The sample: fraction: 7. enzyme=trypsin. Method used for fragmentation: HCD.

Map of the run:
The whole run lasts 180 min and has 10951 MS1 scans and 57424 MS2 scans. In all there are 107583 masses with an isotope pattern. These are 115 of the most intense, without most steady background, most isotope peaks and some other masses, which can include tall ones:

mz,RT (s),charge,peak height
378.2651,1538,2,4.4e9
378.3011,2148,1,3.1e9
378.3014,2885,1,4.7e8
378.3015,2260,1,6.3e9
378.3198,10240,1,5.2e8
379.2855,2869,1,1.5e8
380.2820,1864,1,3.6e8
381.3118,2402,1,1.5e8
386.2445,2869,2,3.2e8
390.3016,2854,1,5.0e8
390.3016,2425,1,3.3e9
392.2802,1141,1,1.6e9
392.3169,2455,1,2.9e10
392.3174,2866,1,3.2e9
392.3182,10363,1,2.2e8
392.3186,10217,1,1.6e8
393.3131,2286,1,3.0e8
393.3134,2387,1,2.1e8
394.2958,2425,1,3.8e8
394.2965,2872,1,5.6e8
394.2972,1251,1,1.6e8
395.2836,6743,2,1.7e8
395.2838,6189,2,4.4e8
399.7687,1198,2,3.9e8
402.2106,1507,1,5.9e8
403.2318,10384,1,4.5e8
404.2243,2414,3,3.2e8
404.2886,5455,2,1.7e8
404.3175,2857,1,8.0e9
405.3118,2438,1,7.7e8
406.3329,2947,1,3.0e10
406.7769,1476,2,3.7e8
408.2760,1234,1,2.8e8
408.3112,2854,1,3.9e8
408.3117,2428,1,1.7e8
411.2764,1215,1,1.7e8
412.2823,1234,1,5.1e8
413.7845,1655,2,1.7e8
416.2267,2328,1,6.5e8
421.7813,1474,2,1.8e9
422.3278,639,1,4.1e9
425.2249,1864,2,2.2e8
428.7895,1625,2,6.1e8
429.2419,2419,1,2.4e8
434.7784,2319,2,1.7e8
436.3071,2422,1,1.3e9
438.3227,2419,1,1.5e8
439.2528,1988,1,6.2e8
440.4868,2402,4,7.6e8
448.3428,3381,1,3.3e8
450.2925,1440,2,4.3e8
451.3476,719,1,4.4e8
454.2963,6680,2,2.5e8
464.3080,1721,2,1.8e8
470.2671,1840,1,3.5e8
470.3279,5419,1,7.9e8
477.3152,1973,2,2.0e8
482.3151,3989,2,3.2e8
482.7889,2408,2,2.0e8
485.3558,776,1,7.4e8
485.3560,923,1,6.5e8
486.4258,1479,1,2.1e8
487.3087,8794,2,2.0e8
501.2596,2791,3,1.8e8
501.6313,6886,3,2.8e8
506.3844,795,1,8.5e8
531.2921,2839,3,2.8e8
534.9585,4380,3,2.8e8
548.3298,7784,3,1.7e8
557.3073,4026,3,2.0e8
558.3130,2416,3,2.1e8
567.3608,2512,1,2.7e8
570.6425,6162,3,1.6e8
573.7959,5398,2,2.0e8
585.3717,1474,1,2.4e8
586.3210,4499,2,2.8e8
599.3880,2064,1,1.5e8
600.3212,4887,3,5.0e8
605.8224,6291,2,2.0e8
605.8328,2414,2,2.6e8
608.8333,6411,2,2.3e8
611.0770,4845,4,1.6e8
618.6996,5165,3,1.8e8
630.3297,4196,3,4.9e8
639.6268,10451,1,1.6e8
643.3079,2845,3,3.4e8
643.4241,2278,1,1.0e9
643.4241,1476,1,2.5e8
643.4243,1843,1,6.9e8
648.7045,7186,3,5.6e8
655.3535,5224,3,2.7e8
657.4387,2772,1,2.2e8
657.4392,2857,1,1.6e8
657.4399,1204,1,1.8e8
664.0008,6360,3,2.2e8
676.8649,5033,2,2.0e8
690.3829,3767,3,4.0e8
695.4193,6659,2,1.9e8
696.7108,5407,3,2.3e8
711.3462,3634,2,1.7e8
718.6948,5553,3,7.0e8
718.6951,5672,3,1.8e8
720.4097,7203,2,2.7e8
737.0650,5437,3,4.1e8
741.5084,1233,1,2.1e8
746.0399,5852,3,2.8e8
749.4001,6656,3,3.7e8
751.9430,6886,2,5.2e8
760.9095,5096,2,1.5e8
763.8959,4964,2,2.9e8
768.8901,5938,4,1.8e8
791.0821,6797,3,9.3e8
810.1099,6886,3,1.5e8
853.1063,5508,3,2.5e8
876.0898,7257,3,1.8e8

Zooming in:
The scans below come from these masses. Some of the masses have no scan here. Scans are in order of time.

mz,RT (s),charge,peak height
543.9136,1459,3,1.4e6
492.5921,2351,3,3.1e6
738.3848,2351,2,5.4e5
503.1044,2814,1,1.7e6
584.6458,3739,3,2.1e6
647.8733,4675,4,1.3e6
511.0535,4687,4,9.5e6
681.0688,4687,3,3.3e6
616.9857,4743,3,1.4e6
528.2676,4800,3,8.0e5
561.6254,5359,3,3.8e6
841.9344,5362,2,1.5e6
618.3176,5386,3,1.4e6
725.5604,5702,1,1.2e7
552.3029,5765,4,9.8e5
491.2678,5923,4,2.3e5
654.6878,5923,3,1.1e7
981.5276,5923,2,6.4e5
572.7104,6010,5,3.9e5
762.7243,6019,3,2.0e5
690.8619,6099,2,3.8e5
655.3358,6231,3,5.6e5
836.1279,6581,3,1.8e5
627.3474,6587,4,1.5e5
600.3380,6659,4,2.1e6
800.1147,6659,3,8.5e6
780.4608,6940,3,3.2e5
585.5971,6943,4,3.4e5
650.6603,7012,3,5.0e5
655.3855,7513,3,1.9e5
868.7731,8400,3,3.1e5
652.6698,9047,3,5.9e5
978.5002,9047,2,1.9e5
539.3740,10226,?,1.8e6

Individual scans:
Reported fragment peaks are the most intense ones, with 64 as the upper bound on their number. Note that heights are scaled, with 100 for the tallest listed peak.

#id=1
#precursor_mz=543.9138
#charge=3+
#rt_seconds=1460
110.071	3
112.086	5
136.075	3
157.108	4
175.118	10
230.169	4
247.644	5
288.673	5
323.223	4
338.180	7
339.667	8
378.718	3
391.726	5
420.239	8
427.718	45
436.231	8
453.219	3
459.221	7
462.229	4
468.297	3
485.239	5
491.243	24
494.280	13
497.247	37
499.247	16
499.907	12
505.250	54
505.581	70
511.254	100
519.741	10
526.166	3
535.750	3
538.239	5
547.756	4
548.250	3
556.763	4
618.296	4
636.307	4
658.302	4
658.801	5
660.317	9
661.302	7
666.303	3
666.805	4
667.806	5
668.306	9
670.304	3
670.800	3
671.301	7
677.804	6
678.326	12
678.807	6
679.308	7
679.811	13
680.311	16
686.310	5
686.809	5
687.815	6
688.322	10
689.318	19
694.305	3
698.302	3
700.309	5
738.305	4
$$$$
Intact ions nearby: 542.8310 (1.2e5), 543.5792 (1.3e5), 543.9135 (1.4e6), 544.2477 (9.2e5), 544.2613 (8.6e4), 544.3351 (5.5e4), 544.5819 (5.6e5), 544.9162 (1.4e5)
Peak labels:
y1 +R 175.118
y2 +Y 338.180
y3 +R 494.280
y3++ 247.644
b1 +[+304.2071]-D 420.239
b2++ +R 288.673
b4++ +YD 427.718
y1-H2O 157.108
y5-H3PO4 678.326
y5-H3PO4++ 339.667
y8-H3PO4++ 556.763
b5-H3PO4++ 462.229
b6-H3PO4++ 519.741
parent-H3PO4+++ 511.254
parent-NH3+++ 538.239
R-NH3 immonium 112.086
Y immonium 136.075
Plausible peptides:
  [+304.2071]-DRYDS[+79.9663]DRYR, 99%

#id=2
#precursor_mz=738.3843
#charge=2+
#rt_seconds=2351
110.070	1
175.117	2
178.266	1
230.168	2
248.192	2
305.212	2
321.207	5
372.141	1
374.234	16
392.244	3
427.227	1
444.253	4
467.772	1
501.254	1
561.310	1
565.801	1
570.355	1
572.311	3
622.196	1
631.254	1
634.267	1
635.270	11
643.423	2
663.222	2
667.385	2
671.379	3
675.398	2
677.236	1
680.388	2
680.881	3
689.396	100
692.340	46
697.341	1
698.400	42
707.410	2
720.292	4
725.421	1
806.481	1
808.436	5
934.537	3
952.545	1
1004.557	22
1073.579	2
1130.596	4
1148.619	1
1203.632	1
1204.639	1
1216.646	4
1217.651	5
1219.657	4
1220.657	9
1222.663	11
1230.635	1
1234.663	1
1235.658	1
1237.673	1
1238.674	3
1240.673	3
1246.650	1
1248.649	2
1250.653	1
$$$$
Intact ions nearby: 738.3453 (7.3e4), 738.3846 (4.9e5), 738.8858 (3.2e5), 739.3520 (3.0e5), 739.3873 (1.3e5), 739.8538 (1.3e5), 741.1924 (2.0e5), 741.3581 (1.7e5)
Peak labels:
y1 +R 175.117
y4 +PTA 444.253
y5 +Q 572.311
y6 +V 671.379
y7 +H 808.436
y9 +PV 1004.557
y4-NH3 427.227
b3-H3PO4 570.355
b4-H3PO4 707.410
b5-H3PO4 806.481
b6-H3PO4 934.537
b6-H3PO4++ 467.772
parent-H3PO4++ 689.396
PVHVQ internal 561.310
H immonium 110.070
tag ion 305.212
Plausible peptides:
  [+304.2071]-S[+79.9663]PVHVQPTAR, 99%

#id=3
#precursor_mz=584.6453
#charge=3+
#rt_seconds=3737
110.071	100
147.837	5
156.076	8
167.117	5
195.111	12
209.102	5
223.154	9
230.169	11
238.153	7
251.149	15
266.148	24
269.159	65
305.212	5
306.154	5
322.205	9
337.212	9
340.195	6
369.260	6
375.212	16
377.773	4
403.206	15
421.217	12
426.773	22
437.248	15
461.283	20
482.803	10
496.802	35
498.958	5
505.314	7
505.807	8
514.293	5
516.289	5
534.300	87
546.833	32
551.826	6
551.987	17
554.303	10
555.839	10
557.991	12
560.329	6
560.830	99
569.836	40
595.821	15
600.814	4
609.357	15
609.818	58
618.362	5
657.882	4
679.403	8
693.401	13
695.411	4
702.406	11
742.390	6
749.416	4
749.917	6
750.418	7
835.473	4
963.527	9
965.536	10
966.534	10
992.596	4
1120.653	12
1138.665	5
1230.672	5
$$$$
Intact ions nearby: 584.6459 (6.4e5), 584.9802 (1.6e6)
Peak labels:
y2 +HL 269.159
y3 +A 340.195
y4 +P 437.248
y5 +P 534.300
b1++ +[+304.2071]-K[+304.2071] 369.260
b2++ +D 426.773
b5++ +S[+79.9663]AQ 609.818
b8++ +PPA 742.390
y2-H2O 251.149
b3-H3PO4++ 461.283
b4-H3PO4 992.596
b4-H3PO4++ 496.802
b5-H3PO4 1120.653
b5-H3PO4++ 560.830
b5-H2O++ 600.814
b6-H3PO4++ 609.357
b7-H3PO4++ 657.882
b8-H3PO4++ 693.401
parent-H3PO4+++ 551.987
PP-CO internal 167.117
PP internal 195.111
AH internal 209.102
PPA internal 266.148
PAH internal 306.154
PPAH internal 403.206
H immonium 110.071
tag ion 305.212
Plausible peptides:
  [+304.2071]-K[+304.2071]DS[+79.9663]AQPPAHL, 99%

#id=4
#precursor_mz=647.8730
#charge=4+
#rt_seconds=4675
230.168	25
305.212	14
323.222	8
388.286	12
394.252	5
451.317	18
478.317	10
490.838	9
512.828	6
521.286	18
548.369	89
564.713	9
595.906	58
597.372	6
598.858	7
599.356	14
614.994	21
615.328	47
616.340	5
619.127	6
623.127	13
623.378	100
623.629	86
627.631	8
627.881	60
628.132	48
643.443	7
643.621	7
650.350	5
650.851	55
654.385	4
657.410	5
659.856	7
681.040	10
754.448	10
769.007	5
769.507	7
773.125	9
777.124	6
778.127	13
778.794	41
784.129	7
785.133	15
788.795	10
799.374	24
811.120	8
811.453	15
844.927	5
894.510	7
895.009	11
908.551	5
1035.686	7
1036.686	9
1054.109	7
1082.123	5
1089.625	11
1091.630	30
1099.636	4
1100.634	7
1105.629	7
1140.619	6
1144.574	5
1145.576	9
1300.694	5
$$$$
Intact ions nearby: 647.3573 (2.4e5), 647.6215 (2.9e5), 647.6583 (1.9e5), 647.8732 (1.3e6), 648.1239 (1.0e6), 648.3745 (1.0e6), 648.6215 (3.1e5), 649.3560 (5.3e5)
Peak labels:
y1 +K[+304.2071] 451.317
y2 +P 548.369
y3++ +K[+304.2071] 490.838
y5++ +PL 595.906
y7+++ +K[+304.2071]S[+79.9663] 597.372
b2 +[+304.2071]-TD 521.286
b4 +YD 799.374
b5++ +K[+304.2071] 616.340
b9+++ 681.040
b6-H3PO4 1300.694
b6-H3PO4++ 650.851
parent-H3PO4++++ 623.378
parent-NH3++++ 643.621
PLK[+304.2071] internal 643.443
tag ion 305.212
parent-H3PO4++++ isotope 623.629
Plausible peptides:
  [+304.2071]-TDYDK[+304.2071]S[+79.9663]PLK[+304.2071]PK[+304.2071], 99%

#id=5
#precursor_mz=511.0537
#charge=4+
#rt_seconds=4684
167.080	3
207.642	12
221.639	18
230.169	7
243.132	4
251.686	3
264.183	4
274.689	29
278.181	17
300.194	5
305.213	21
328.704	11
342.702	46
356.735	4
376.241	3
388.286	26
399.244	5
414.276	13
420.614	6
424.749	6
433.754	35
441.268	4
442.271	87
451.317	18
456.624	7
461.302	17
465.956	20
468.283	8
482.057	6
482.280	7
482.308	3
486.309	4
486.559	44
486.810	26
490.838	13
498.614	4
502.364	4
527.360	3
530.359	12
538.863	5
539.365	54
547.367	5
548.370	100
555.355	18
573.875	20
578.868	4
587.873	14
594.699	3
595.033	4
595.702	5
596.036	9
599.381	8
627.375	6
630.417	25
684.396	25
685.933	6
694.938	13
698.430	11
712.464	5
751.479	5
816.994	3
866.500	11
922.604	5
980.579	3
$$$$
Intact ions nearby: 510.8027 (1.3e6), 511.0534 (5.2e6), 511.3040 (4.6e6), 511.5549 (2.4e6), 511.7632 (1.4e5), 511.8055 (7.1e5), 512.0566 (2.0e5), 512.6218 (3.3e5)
Peak labels:
y1 +K[+304.2071] 451.317
y2 +P 548.370
y2++ 274.689
y3++ +K[+304.2071] 490.838
y4++ +P 539.365
b1 +[+304.2071]-H 442.271
b1++ 221.639
b2 +L 555.355
b2++ 278.181
b3 +E 684.396
b3++ 342.702
b4++ +L 399.244
b7+++ +S[+79.9663]PK[+304.2071] 498.614
y2-H2O 530.359
y5-H3PO4++ 573.875
y6-H3PO4++ 630.417
y7-H3PO4++ 694.938
y8-H3PO4++ 751.479
b5-H3PO4 866.500
b5-H3PO4++ 433.754
b6-H3PO4++ 482.280
b7-H3PO4++ 698.430
a1 414.276
a2 527.360
parent-H3PO4++++ 486.559
LE internal 243.132
tag ion 305.213
parent-H3PO4++++ isotope 486.810
Plausible peptides:
  [+304.2071]-HLELS[+79.9663]PK[+304.2071]PK[+304.2071], 99%

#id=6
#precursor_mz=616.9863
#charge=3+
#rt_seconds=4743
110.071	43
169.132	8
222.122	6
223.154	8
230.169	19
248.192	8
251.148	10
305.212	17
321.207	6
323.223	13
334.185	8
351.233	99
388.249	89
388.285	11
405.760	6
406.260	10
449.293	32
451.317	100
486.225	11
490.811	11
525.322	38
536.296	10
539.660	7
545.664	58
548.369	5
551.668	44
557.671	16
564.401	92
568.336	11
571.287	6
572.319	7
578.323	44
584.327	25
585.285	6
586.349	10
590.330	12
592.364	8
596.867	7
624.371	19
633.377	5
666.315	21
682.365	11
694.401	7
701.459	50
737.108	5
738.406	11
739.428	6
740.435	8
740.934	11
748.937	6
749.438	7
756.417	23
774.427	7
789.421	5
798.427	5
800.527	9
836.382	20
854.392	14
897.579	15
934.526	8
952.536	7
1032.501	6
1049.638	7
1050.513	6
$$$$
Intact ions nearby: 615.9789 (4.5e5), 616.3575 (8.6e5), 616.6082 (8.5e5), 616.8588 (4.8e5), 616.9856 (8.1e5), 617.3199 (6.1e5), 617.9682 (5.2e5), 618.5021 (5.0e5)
Peak labels:
y1 +K[+304.2071] 451.317
y2 +L 564.401
y3 +H 701.459
y3++ 351.233
y4 +V 800.527
y5 +P 897.579
y5++ 449.293
y9++ 682.365
b1 +[+304.2071]-T[+79.9663] 486.225
y6-H3PO4++ 490.811
y9-H3PO4++ 633.377
b3-H3PO4 586.349
b3-H2O 666.315
b5-H3PO4 854.392
b7-H3PO4 1050.513
parent-H3PO4+++ 584.327
HL-CO internal 223.154
HL internal 251.148
PVH internal 334.185
H immonium 110.071
tag ion 305.212
Plausible peptides:
  [+304.2071]-T[+79.9663]PTST[+79.9663]PVHLK[+304.2071], 90%
  [+304.2071]-T[+79.9663]PTS[+79.9663]TPVHLK[+304.2071], 5%
Too few site-determining ions to place the modification firmly.

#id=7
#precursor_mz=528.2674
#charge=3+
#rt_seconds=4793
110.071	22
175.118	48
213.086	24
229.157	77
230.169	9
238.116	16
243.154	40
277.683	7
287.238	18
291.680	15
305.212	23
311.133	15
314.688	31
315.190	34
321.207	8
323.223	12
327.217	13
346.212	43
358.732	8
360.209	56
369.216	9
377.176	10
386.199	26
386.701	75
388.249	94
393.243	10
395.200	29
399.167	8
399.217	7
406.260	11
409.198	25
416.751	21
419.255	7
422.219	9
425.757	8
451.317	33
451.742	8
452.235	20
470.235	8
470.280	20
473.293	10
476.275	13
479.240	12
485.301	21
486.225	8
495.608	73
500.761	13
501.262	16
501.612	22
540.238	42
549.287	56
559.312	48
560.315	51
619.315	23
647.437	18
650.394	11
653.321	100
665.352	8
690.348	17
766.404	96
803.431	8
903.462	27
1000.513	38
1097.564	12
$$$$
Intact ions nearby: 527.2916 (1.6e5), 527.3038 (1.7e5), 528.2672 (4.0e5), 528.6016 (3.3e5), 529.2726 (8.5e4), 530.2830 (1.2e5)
Peak labels:
y1 +R 175.118
y3 +SD 377.176
y4 +Y 540.238
y5 +L 653.321
y6 +L 766.404
y7 +H 903.462
y7++ 452.235
y8 +P 1000.513
y8++ 500.761
y9 +P 1097.564
y9++ 549.287
b1 +[+304.2071]-T[+79.9663] 486.225
b4++ +PPH 409.198
b2-H3PO4 485.301
b4-H3PO4++ 360.209
b5-H3PO4++ 416.751
b6-H3PO4++ 473.293
parent-H3PO4+++ 495.608
H immonium 110.071
tag ion 305.212
y8++ isotope 501.262
Plausible peptides:
  [+304.2071]-T[+79.9663]PPHLLYSDR, 99%

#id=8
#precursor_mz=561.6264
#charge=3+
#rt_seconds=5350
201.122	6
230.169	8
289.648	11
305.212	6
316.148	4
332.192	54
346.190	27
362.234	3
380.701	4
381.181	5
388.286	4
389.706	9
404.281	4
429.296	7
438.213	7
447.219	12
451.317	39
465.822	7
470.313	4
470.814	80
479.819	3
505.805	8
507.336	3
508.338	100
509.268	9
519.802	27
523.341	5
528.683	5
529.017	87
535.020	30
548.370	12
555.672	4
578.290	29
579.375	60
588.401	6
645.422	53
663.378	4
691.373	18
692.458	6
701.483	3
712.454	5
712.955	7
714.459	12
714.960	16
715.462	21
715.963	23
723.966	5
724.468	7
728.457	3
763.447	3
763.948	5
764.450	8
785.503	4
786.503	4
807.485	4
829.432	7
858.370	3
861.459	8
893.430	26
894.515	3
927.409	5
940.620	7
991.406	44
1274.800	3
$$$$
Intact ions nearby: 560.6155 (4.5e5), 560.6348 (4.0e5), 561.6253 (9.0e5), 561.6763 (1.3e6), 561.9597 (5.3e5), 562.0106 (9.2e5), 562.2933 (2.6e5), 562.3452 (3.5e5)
Peak labels:
y1 +K[+304.2071] 451.317
y2 +G 508.338
y3 +A 579.375
y4 +L 692.458
y5 +D 807.485
y6 +S 894.515
b1 +[+304.2071]-G 362.234
b2 +M[+15.9949] 509.268
b6 991.406
b3-H3PO4 578.290
b4-H3PO4 691.373
b5-H2O 858.370
b6-H3PO4 893.430
b6-CH4SO 927.409
ISD internal 316.148
tag ion 305.212
Plausible peptides:
  [+304.2071]-GM[+15.9949]S[+79.9663]ISDLAGK[+304.2071], 99%

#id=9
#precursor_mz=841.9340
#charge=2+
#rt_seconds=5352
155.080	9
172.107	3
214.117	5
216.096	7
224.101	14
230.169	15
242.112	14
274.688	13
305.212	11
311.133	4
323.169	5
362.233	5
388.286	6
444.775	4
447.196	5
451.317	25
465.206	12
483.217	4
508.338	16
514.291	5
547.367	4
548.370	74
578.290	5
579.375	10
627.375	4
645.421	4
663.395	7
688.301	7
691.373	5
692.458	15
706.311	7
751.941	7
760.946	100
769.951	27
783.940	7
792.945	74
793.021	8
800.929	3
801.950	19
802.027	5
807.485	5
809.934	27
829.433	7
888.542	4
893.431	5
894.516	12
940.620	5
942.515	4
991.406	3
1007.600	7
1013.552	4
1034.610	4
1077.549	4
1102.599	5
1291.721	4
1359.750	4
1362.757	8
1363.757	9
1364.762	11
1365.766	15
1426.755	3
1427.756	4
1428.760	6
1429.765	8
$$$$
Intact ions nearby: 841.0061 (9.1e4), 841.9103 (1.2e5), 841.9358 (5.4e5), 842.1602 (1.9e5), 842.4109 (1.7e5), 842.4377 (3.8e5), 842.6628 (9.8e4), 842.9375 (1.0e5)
The same neutral mass as scan 8, in a different charge state and at about the same time. The peaks in common include scan 8's b1, b6, y1, y2, y3, y4, y5 and y6.
Peak labels:
y1 +K[+304.2071] 451.317
y2 +G 508.338
y3 +A 579.375
y4 +L 692.458
y5 +D 807.485
y6 +S 894.516
y7 +I 1007.600
b1 +[+304.2071]-G 362.233
b6 991.406
b3-H3PO4 578.290
b4-H3PO4 691.373
b6-H3PO4 893.431
b8-H3PO4 1077.549
parent-H3PO4++ 792.945
parent-CH4SO++ 809.934
tag ion 305.212
Plausible peptides:
  [+304.2071]-GM[+15.9949]S[+79.9663]ISDLAGK[+304.2071], 99%

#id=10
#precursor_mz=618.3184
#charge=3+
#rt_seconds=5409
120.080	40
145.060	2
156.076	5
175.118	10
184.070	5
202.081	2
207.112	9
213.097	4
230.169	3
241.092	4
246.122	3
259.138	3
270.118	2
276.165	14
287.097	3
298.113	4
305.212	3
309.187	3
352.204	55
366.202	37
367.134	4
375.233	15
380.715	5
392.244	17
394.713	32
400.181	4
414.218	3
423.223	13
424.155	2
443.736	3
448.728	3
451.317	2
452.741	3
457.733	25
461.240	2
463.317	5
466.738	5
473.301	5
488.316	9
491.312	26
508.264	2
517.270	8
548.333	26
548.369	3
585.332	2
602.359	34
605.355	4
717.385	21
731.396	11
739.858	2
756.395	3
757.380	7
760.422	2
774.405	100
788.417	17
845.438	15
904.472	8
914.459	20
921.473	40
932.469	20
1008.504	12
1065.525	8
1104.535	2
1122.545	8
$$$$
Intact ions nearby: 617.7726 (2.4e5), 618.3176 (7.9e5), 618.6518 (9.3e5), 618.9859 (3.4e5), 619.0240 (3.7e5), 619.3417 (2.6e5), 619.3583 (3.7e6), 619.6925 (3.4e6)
Peak labels:
y1 +R 175.118
y2 +T 276.165
y3 +V 375.233
y4 +L 488.316
y5 +N 602.359
y6 +D 717.385
y7 +G 774.405
y8 +F 921.473
y8++ 461.240
y9 +S 1008.504
y10 +G 1065.525
y11 +G 1122.545
b1 +[+304.2071]-S 392.244
b2 +V 491.312
b3 +G 548.333
b4 +G 605.355
b6 +S[-18.0106]G 731.396
b7 +G 788.417
b8 +G 845.438
b9 +S 932.469
y2-NH3 259.138
y5-NH3 585.332
y7-H2O 756.395
y7-NH3 757.380
y11-H2O 1104.535
b2-H2O 473.301
b9-H2O 914.459
a2 463.317
a7 760.422
a9 904.472
GS internal 145.060
GGS[-18.0106] internal 184.070
GGS internal 202.081
GGS[-18.0106]G internal 241.092
GDN internal 287.097
GDNL internal 400.181
F immonium 120.080
tag ion 305.212
Plausible peptides:
  [+304.2071]-SVGGS[-18.0106]GGGSFGDNLVTR, 90%

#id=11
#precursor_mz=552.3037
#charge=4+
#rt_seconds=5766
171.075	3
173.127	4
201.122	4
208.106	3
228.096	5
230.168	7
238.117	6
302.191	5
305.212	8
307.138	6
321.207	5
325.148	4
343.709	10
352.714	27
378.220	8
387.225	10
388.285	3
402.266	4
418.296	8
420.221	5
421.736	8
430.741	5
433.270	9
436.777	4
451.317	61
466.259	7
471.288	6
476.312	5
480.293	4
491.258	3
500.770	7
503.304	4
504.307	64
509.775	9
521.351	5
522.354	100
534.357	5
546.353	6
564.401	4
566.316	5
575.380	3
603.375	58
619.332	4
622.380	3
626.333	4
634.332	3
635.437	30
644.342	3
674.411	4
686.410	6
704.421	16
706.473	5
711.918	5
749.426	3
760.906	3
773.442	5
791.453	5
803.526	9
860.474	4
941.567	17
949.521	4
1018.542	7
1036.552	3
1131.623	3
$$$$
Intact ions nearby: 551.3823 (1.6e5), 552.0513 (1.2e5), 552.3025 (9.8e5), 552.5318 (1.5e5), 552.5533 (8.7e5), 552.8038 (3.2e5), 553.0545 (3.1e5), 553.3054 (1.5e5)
Peak labels:
y1 +K[+304.2071] 451.317
y2 +A 522.354
y3 +L 635.437
y4 +A 706.473
y5 +P 803.526
y5++ 402.266
b2 +[+304.2071]-AG 433.270
b3 +A 504.307
b4 +V 603.375
b5 +T 704.421
b6 +S 791.453
b8 +SA 949.521
b9 +S 1036.552
y6-H3PO4++ 436.777
y7-H3PO4++ 480.293
b5-H2O 686.410
b6-H2O 773.442
b7-H2O 860.474
b9-H2O 1018.542
b10-H2O 1131.623
a3 476.312
a4 575.380
VT-CO internal 173.127
VT internal 201.122
tag ion 305.212
Plausible peptides:
  [+304.2071]-AGAVTSSASLSS[+79.9663]PALAK[+304.2071], 80%
  [+304.2071]-AGAVTSS[+79.9663]ASLSSPALAK[+304.2071], 10%
Too few site-determining ions to place the modification firmly.

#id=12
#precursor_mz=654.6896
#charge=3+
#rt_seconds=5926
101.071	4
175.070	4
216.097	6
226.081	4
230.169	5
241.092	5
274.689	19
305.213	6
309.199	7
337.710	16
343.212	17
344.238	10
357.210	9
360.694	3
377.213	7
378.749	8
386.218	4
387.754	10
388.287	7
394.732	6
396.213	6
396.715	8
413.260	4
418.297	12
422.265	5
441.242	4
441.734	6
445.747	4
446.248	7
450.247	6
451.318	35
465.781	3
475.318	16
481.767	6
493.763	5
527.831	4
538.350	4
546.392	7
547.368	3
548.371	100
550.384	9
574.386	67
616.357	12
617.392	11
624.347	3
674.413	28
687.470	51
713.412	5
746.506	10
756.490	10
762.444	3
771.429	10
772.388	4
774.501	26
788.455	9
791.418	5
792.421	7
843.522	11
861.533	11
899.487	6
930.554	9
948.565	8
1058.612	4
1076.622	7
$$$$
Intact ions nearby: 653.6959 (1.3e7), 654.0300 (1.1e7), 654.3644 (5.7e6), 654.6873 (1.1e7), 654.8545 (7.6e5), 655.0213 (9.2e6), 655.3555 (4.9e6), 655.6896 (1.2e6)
Peak labels:
y1 +K[+304.2071] 451.318
y2 +P 548.371
y2++ 274.689
y4 +GS[+79.9663] 772.388
b1 +[+304.2071]-L 418.297
b2 +G 475.318
b3 +V 574.386
b4 +L 687.470
b5 +S 774.501
b6 +S 861.533
b7 +S 948.565
b8 +Q 1076.622
y3-H3PO4 617.392
y3-H3PO4++ 309.199
y4-H3PO4 674.413
y4-H3PO4++ 337.710
y5-H3PO4 788.455
y5-H3PO4++ 394.732
b5-H2O 756.490
b6-H2O 843.522
b7-H2O 930.554
b8-H2O 1058.612
a3 546.392
a5 746.506
SS internal 175.070
SQ internal 216.097
GVLS internal 357.210
Q immonium 101.071
tag ion 305.213
Plausible peptides:
  [+304.2071]-LGVLSSSQNGS[+79.9663]PK[+304.2071], 99%

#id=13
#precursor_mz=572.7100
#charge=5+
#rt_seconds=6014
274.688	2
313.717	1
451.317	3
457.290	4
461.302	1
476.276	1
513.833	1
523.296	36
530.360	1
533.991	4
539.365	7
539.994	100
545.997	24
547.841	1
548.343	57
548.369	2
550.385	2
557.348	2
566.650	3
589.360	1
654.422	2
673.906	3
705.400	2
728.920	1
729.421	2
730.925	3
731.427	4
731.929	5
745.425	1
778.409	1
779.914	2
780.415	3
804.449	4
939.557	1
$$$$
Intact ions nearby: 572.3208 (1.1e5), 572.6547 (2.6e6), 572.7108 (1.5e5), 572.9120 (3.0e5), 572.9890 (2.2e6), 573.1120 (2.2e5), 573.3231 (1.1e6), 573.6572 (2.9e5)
Peak labels:
y1 +K[+304.2071] 451.317
y2 +P 548.369
y2++ 274.688
y4++ +PK[+304.2071] 539.365
b2 +[+304.2071]-NG 476.276
b3 +L 589.360
b5 +SQ 804.449
y2-H2O 530.360
Plausible peptides:
  [+304.2071]-NGLSQPS[+79.9663]EEEVDIPK[+304.2071]PK[+304.2071], 80%
  [+304.2071]-NGLS[+79.9663]QPSEEEVDIPK[+304.2071]PK[+304.2071], 5%
Too few site-determining ions to place the modification firmly.

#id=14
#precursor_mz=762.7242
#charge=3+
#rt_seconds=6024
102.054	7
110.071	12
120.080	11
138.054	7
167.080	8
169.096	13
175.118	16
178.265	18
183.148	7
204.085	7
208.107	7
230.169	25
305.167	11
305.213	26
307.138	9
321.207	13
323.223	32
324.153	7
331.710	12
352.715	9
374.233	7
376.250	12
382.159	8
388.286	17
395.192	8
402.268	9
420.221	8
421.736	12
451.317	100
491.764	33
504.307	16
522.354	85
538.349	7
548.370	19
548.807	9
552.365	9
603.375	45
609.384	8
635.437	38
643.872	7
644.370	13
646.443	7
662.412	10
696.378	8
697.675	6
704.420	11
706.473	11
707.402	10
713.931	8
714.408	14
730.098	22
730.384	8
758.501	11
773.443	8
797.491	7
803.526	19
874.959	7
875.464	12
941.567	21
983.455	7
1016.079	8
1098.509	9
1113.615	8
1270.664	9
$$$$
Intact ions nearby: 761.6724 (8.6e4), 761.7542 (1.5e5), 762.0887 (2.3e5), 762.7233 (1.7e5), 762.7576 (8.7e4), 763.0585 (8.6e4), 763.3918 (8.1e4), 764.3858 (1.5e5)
Peak labels:
y1 +K[+304.2071] 451.317
y2 +A 522.354
y3 +L 635.437
y4 +A 706.473
y5 +P 803.526
y5++ 402.268
b1 +[+304.2071]-A 376.250
b3 +GA 504.307
b4 +V 603.375
b5 +T 704.420
b6-H3PO4 773.443
b9-H3PO4 1098.509
tag ion 305.213
Plausible peptides:
  [+304.2071]-AGAVTS[+79.9663]SAS[+79.9663]LSSPALAK[+304.2071], 25%
  [+304.2071]-AGAVTS[+79.9663]SASLSS[+79.9663]PALAK[+304.2071], 20%
  [+304.2071]-AGAVTS[+79.9663]S[+79.9663]ASLSSPALAK[+304.2071], 20%
  [+304.2071]-AGAVTSS[+79.9663]AS[+79.9663]LSSPALAK[+304.2071], 10%
Too few site-determining ions to place the modification firmly.

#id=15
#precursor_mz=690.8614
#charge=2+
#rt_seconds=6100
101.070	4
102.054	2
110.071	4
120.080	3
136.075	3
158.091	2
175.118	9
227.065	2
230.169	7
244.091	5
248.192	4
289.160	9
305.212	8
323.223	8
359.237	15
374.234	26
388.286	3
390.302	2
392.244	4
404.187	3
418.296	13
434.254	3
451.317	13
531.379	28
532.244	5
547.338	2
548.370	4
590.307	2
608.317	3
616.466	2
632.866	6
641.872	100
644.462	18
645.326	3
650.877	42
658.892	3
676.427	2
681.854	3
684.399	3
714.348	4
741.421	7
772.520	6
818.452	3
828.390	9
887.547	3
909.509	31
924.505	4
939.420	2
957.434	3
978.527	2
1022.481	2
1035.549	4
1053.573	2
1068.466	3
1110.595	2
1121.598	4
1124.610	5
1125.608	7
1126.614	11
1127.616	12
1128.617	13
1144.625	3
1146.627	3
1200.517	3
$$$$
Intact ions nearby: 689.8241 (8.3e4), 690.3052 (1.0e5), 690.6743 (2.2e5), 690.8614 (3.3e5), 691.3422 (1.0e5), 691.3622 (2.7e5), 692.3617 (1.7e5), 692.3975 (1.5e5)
Peak labels:
y1 +R 175.118
y3 +AL 359.237
y6 +PLD 684.399
y7 +G 741.421
y9 +PA 909.509
b7 1022.481
y1-NH3 158.091
b7-H3PO4 924.505
parent-H3PO4++ 641.872
parent-H2O++ 681.854
tag ion 305.212
Plausible peptides:
  [+304.2071]-S[+79.9663]PAGPLDALR, 99%

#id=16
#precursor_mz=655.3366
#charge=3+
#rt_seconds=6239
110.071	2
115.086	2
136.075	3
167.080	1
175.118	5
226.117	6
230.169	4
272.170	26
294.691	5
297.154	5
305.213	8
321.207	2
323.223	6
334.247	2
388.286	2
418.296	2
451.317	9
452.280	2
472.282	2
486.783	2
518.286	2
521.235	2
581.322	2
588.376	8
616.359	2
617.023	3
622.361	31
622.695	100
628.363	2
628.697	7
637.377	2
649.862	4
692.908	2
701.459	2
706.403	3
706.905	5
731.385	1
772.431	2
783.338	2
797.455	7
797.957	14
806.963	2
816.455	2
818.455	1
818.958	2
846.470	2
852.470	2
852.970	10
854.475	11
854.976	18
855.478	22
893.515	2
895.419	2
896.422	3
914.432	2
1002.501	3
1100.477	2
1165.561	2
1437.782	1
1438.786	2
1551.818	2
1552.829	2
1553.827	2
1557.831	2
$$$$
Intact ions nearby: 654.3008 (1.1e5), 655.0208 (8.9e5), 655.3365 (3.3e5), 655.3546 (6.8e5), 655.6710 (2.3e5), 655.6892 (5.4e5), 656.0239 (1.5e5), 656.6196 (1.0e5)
Peak labels:
y1 +K[+304.2071] 451.317
y2 +H 588.376
y2++ 294.691
y3 +I 701.459
b7 1100.477
b3-H3PO4 616.359
b4-H3PO4 731.385
b7-H3PO4 1002.501
b8-H3PO4 1165.561
H immonium 110.071
Y immonium 136.075
tag ion 305.213
Plausible peptides:
  [+304.2071]-S[+79.9663]LEDAAEYIHK[+304.2071], 75%

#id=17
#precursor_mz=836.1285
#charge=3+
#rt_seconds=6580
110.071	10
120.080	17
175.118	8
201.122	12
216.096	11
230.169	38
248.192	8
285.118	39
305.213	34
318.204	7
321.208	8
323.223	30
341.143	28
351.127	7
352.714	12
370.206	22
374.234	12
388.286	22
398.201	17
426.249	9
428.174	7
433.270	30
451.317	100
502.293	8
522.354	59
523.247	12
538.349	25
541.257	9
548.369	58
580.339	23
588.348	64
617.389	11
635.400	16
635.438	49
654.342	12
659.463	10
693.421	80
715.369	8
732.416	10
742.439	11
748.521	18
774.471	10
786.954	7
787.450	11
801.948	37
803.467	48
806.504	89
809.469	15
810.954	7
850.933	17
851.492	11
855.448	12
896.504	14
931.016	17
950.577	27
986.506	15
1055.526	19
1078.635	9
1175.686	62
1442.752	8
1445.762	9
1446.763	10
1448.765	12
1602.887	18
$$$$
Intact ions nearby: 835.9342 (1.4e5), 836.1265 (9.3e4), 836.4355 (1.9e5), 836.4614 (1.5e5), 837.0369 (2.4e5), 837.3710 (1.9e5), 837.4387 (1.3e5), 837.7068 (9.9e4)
Peak labels:
y1 +K[+304.2071] 451.317
y2 +P 548.369
y3 +S[+79.9663] 715.369
y9++ 850.933
b1 +[+304.2071]-Q 433.270
b2 +F 580.339
b3 +L 693.421
b4 +I 806.504
b8++ 774.471
b10++ +ED 896.504
y3-H3PO4 617.389
y4-H3PO4 732.416
y9-H3PO4 1602.887
y9-H3PO4++ 801.948
b11-H3PO4++ 931.016
parent-H3PO4+++ 803.467
PPK[+304.2071]D internal 742.439
PPK[+304.2071]DED internal 986.506
F immonium 120.080
tag ion 305.213
Plausible peptides:
  [+304.2071]-QFLIPPK[+304.2071]DEDS[+79.9663]PK[+304.2071], 95%

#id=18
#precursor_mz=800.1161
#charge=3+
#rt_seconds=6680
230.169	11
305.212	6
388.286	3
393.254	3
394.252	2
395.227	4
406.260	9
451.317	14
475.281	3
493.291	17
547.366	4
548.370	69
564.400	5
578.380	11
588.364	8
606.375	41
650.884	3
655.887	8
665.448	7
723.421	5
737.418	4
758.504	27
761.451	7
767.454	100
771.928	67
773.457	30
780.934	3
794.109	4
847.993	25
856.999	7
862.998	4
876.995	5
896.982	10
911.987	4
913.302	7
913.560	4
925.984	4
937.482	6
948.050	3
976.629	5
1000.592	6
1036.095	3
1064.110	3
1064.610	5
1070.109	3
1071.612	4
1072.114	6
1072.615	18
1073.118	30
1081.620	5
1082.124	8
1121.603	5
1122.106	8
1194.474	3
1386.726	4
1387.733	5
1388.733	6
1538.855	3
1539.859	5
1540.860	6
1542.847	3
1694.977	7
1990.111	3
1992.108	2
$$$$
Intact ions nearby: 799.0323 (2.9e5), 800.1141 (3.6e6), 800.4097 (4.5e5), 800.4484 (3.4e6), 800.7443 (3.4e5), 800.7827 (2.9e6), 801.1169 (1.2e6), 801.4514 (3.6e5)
Peak labels:
y1 +K[+304.2071] 451.317
y2 +P 548.370
y4 +PI 758.504
y13++ 896.982
b1 +[+304.2071]-T 406.260
b2 +S 493.291
b3 +L 606.375
b6 +PPI 913.560
b7 +S 1000.592
b10++ +PGR 655.887
b11++ +Y 737.418
b14++ +S[+79.9663]PI 925.984
y9-H3PO4++ 650.884
y13-H3PO4 1694.977
y13-H3PO4++ 847.993
y15-H3PO4++ 948.050
b2-H2O 475.281
b3-H2O 588.364
b12-H3PO4 1542.847
b12-H3PO4++ 771.928
b14-H3PO4++ 876.995
a3 578.380
parent-H3PO4+++ 767.454
parent-H2O+++ 794.109
SLPP internal 395.227
tag ion 305.212
Plausible peptides:
  [+304.2071]-TSLPPISPGRYS[+79.9663]PIPK[+304.2071], 99%

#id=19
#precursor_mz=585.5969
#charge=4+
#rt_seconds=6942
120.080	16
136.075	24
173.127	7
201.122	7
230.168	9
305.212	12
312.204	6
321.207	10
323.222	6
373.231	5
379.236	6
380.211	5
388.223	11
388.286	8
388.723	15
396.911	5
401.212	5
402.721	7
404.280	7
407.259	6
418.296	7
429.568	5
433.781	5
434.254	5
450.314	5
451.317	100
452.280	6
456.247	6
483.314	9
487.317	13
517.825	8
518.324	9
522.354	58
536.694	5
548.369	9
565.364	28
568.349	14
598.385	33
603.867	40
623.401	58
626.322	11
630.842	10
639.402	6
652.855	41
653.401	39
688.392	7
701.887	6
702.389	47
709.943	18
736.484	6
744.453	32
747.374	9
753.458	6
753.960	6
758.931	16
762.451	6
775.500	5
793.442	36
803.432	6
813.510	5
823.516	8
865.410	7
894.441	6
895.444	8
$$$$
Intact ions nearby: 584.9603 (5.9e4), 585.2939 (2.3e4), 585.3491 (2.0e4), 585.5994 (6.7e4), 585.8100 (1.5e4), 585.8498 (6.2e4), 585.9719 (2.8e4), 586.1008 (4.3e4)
Peak labels:
y1 +K[+304.2071] 451.317
y2 +A 522.354
y3 +T 623.401
y3++ 312.204
y4 +I 736.484
y5 +S 823.516
b1 +[+304.2071]-E 434.254
b2++ +K[+304.2071] 433.781
b3++ +V 483.314
b6++ +S[+79.9663]TA 652.855
b7++ +V 702.389
b8++ +L 758.931
b4-H3PO4++ 517.825
b5-H3PO4++ 568.349
b6-H3PO4++ 603.867
b7-H3PO4++ 653.401
b8-H3PO4++ 709.943
b9-H3PO4++ 753.458
b9-H2O++ 793.442
LS-CO internal 173.127
LS internal 201.122
tag ion 305.212
b4-H3PO4++ isotope 518.324
b9-H3PO4++ isotope 753.960
Plausible peptides:
  [+304.2071]-EK[+304.2071]VS[+79.9663]TAVLSITAK[+304.2071], 90%
  [+304.2071]-EK[+304.2071]VST[+79.9663]AVLSITAK[+304.2071], 5%
Too few site-determining ions to place the modification firmly.

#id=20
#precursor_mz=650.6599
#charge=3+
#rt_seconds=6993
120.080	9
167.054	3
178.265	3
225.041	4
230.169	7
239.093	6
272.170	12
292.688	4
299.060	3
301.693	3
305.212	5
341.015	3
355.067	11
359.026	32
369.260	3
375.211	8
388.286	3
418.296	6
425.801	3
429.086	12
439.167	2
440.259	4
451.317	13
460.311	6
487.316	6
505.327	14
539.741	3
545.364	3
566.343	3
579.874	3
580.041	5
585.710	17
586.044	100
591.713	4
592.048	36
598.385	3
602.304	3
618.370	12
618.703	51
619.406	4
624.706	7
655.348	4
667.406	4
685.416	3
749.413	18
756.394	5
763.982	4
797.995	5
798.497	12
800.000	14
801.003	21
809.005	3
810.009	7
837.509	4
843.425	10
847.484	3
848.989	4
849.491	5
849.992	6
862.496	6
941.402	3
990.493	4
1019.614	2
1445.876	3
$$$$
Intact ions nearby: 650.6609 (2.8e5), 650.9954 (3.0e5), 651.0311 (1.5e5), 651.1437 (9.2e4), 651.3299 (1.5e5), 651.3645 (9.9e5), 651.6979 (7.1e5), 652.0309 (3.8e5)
Peak labels:
y2 +PR 272.170
y3 +S[+79.9663] 439.167
y8 941.402
b1 +[+304.2071]-I 418.296
b2 +S 505.327
b4 +PM[+15.9949] 749.413
b5 +L 862.496
y4-H3PO4 440.259
y6-H3PO4 655.348
y7-H3PO4 756.394
y8-H3PO4 843.425
y9-H3PO4 990.493
b2-H2O 487.316
b4-CH4SO 685.416
b5-CH4SO 798.497
F immonium 120.080
tag ion 305.212
Plausible peptides:
  [+304.2071]-ISPM[+15.9949]LFSTSQVS[+79.9663]PR, 70%
  [+304.2071]-ISPM[+15.9949]LFSTS[+79.9663]QVSPR, 15%
Too few site-determining ions to place the modification firmly.

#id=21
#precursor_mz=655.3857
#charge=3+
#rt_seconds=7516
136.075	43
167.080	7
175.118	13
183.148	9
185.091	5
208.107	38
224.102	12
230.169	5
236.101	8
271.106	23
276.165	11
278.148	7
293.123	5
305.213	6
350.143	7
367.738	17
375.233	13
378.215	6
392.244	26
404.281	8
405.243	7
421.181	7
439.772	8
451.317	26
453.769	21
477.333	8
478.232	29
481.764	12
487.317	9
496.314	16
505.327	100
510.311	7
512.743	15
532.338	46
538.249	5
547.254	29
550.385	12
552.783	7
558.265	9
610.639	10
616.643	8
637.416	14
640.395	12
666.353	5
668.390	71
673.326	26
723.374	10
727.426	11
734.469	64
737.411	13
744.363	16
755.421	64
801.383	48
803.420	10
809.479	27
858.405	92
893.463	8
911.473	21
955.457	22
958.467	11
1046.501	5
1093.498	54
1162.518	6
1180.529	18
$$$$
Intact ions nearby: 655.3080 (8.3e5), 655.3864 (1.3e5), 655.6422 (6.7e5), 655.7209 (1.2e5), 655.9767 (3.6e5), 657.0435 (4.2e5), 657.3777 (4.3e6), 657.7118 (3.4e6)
Peak labels:
y1 +K[+304.2071] 451.317
y2 +V 550.385
y3 +S 637.416
y4 +P 734.469
y4++ 367.738
b1 +[+304.2071]-V 404.281
b2 +Q 532.338
b5-H3PO4 809.479
tag ion 305.213
Plausible peptides:
  [+304.2071]-VQPPT[+79.9663]PLLPSVK[+304.2071], 95%

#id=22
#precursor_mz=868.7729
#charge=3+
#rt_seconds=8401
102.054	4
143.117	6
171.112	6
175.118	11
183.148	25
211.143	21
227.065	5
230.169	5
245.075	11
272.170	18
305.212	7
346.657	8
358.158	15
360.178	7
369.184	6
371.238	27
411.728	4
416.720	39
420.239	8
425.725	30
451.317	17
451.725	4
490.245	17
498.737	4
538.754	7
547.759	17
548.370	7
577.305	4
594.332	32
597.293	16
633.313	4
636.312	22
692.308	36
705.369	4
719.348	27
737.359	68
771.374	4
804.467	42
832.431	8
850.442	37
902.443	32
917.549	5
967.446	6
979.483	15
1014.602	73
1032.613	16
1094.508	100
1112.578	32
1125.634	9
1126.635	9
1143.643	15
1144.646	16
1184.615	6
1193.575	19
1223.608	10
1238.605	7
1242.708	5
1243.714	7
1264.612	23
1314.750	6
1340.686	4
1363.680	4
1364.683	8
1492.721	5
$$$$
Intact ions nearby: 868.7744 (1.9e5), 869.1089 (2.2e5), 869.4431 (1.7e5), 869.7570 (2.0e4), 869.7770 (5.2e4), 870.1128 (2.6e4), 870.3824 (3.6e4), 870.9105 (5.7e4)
Peak labels:
y1 +R 175.118
y3 +PV 371.238
y6 +PGS[+79.9663] 692.308
y6++ 346.657
y8 +PL 902.443
y8++ 451.725
y10 +PL 1112.578
y12 +VE 1340.686
b1 +[+304.2071]-D 420.239
b3 +SE 636.312
b4 +T 737.359
b5 +I 850.442
b6 +E 979.483
b7 +D 1094.508
b8 +V 1193.575
b9 +A 1264.612
b10 +V 1363.680
b11 +E 1492.721
y6-H3PO4 594.332
y8-H3PO4 804.467
y9-H3PO4 917.549
y10-H3PO4 1014.602
y11-H3PO4 1143.643
y11-H2O 1223.608
y12-H3PO4 1242.708
b4-H2O 719.348
b5-H2O 832.431
VA-CO internal 143.117
VA internal 171.112
PL-CO internal 183.148
PL internal 211.143
ED-H2O internal 227.065
ED internal 245.075
IED internal 358.158
E immonium 102.054
tag ion 305.212
y11-H3PO4 isotope 1144.646
Plausible peptides:
  [+304.2071]-DSETIEDVAVEPLPLPGS[+79.9663]PVR, 98%

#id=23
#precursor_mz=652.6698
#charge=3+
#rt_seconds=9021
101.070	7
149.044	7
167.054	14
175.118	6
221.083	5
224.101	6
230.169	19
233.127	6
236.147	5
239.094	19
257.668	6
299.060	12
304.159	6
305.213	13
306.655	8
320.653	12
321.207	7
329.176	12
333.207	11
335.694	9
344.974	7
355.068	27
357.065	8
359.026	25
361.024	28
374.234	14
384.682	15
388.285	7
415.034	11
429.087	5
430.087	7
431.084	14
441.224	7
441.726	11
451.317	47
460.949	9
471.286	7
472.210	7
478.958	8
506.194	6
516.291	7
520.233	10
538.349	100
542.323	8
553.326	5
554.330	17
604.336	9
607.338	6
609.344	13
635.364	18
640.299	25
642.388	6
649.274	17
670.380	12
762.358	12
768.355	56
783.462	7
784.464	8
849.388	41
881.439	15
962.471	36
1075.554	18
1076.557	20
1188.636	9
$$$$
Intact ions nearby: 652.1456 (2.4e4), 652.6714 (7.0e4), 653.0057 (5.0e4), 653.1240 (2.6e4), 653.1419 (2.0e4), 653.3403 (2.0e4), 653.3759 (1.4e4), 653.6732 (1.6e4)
Peak labels:
y1 +R 175.118
y2 +E 304.159
y4 +SE 520.233
y5 +E 649.274
y6 +L 762.358
y7 +S 849.388
y8 +I 962.471
y9 +L 1075.554
y10 +I 1188.636
b1 +[+304.2071]-S[+79.9663] 472.210
b3 +PA 640.299
b4 +Q 768.355
b5 +I 881.439
b2-H3PO4 471.286
b3-H3PO4 542.323
b4-H3PO4 670.380
b5-H3PO4 783.462
Q immonium 101.070
tag ion 305.213
y9 isotope 1076.557
Plausible peptides:
  [+304.2071]-S[+79.9663]PAQILISLESEER, 99%

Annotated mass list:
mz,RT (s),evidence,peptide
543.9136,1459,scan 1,[+304.2071]-DRYDS[+79.9663]DRYR
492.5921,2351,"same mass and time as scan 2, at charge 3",[+304.2071]-S[+79.9663]PVHVQPTAR
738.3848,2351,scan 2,[+304.2071]-S[+79.9663]PVHVQPTAR
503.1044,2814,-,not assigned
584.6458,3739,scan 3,[+304.2071]-K[+304.2071]DS[+79.9663]AQPPAHL
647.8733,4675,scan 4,[+304.2071]-TDYDK[+304.2071]S[+79.9663]PLK[+304.2071]PK[+304.2071]
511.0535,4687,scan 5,[+304.2071]-HLELS[+79.9663]PK[+304.2071]PK[+304.2071]
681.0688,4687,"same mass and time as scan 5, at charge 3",[+304.2071]-HLELS[+79.9663]PK[+304.2071]PK[+304.2071]
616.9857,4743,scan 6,[+304.2071]-T[+79.9663]PTST[+79.9663]PVHLK[+304.2071] (site uncertain)
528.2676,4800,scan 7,[+304.2071]-T[+79.9663]PPHLLYSDR
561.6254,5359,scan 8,[+304.2071]-GM[+15.9949]S[+79.9663]ISDLAGK[+304.2071]
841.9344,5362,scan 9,[+304.2071]-GM[+15.9949]S[+79.9663]ISDLAGK[+304.2071]
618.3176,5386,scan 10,[+304.2071]-SVGGS[-18.0106]GGGSFGDNLVTR
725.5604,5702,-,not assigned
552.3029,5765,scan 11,[+304.2071]-AGAVTSSASLSS[+79.9663]PALAK[+304.2071] (site uncertain)
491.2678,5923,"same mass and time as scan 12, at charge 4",[+304.2071]-LGVLSSSQNGS[+79.9663]PK[+304.2071]
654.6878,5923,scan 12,[+304.2071]-LGVLSSSQNGS[+79.9663]PK[+304.2071]
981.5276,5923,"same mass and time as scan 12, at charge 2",[+304.2071]-LGVLSSSQNGS[+79.9663]PK[+304.2071]
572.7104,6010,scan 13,[+304.2071]-NGLSQPS[+79.9663]EEEVDIPK[+304.2071]PK[+304.2071] (site uncertain)
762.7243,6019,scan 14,[+304.2071]-AGAVTS[+79.9663]SAS[+79.9663]LSSPALAK[+304.2071] (only a guess)
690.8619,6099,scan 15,[+304.2071]-S[+79.9663]PAGPLDALR
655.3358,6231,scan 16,[+304.2071]-S[+79.9663]LEDAAEYIHK[+304.2071] (uncertain)
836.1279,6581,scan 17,[+304.2071]-QFLIPPK[+304.2071]DEDS[+79.9663]PK[+304.2071]
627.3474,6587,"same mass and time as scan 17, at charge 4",[+304.2071]-QFLIPPK[+304.2071]DEDS[+79.9663]PK[+304.2071]
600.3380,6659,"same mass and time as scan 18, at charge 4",[+304.2071]-TSLPPISPGRYS[+79.9663]PIPK[+304.2071]
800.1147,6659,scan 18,[+304.2071]-TSLPPISPGRYS[+79.9663]PIPK[+304.2071]
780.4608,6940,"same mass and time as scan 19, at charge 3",[+304.2071]-EK[+304.2071]VS[+79.9663]TAVLSITAK[+304.2071] (site uncertain)
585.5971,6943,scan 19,[+304.2071]-EK[+304.2071]VS[+79.9663]TAVLSITAK[+304.2071] (site uncertain)
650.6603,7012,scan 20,[+304.2071]-ISPM[+15.9949]LFSTSQVS[+79.9663]PR (uncertain)
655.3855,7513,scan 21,[+304.2071]-VQPPT[+79.9663]PLLPSVK[+304.2071]
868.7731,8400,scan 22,[+304.2071]-DSETIEDVAVEPLPLPGS[+79.9663]PVR
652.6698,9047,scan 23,[+304.2071]-S[+79.9663]PAQILISLESEER
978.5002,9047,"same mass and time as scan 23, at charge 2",[+304.2071]-S[+79.9663]PAQILISLESEER
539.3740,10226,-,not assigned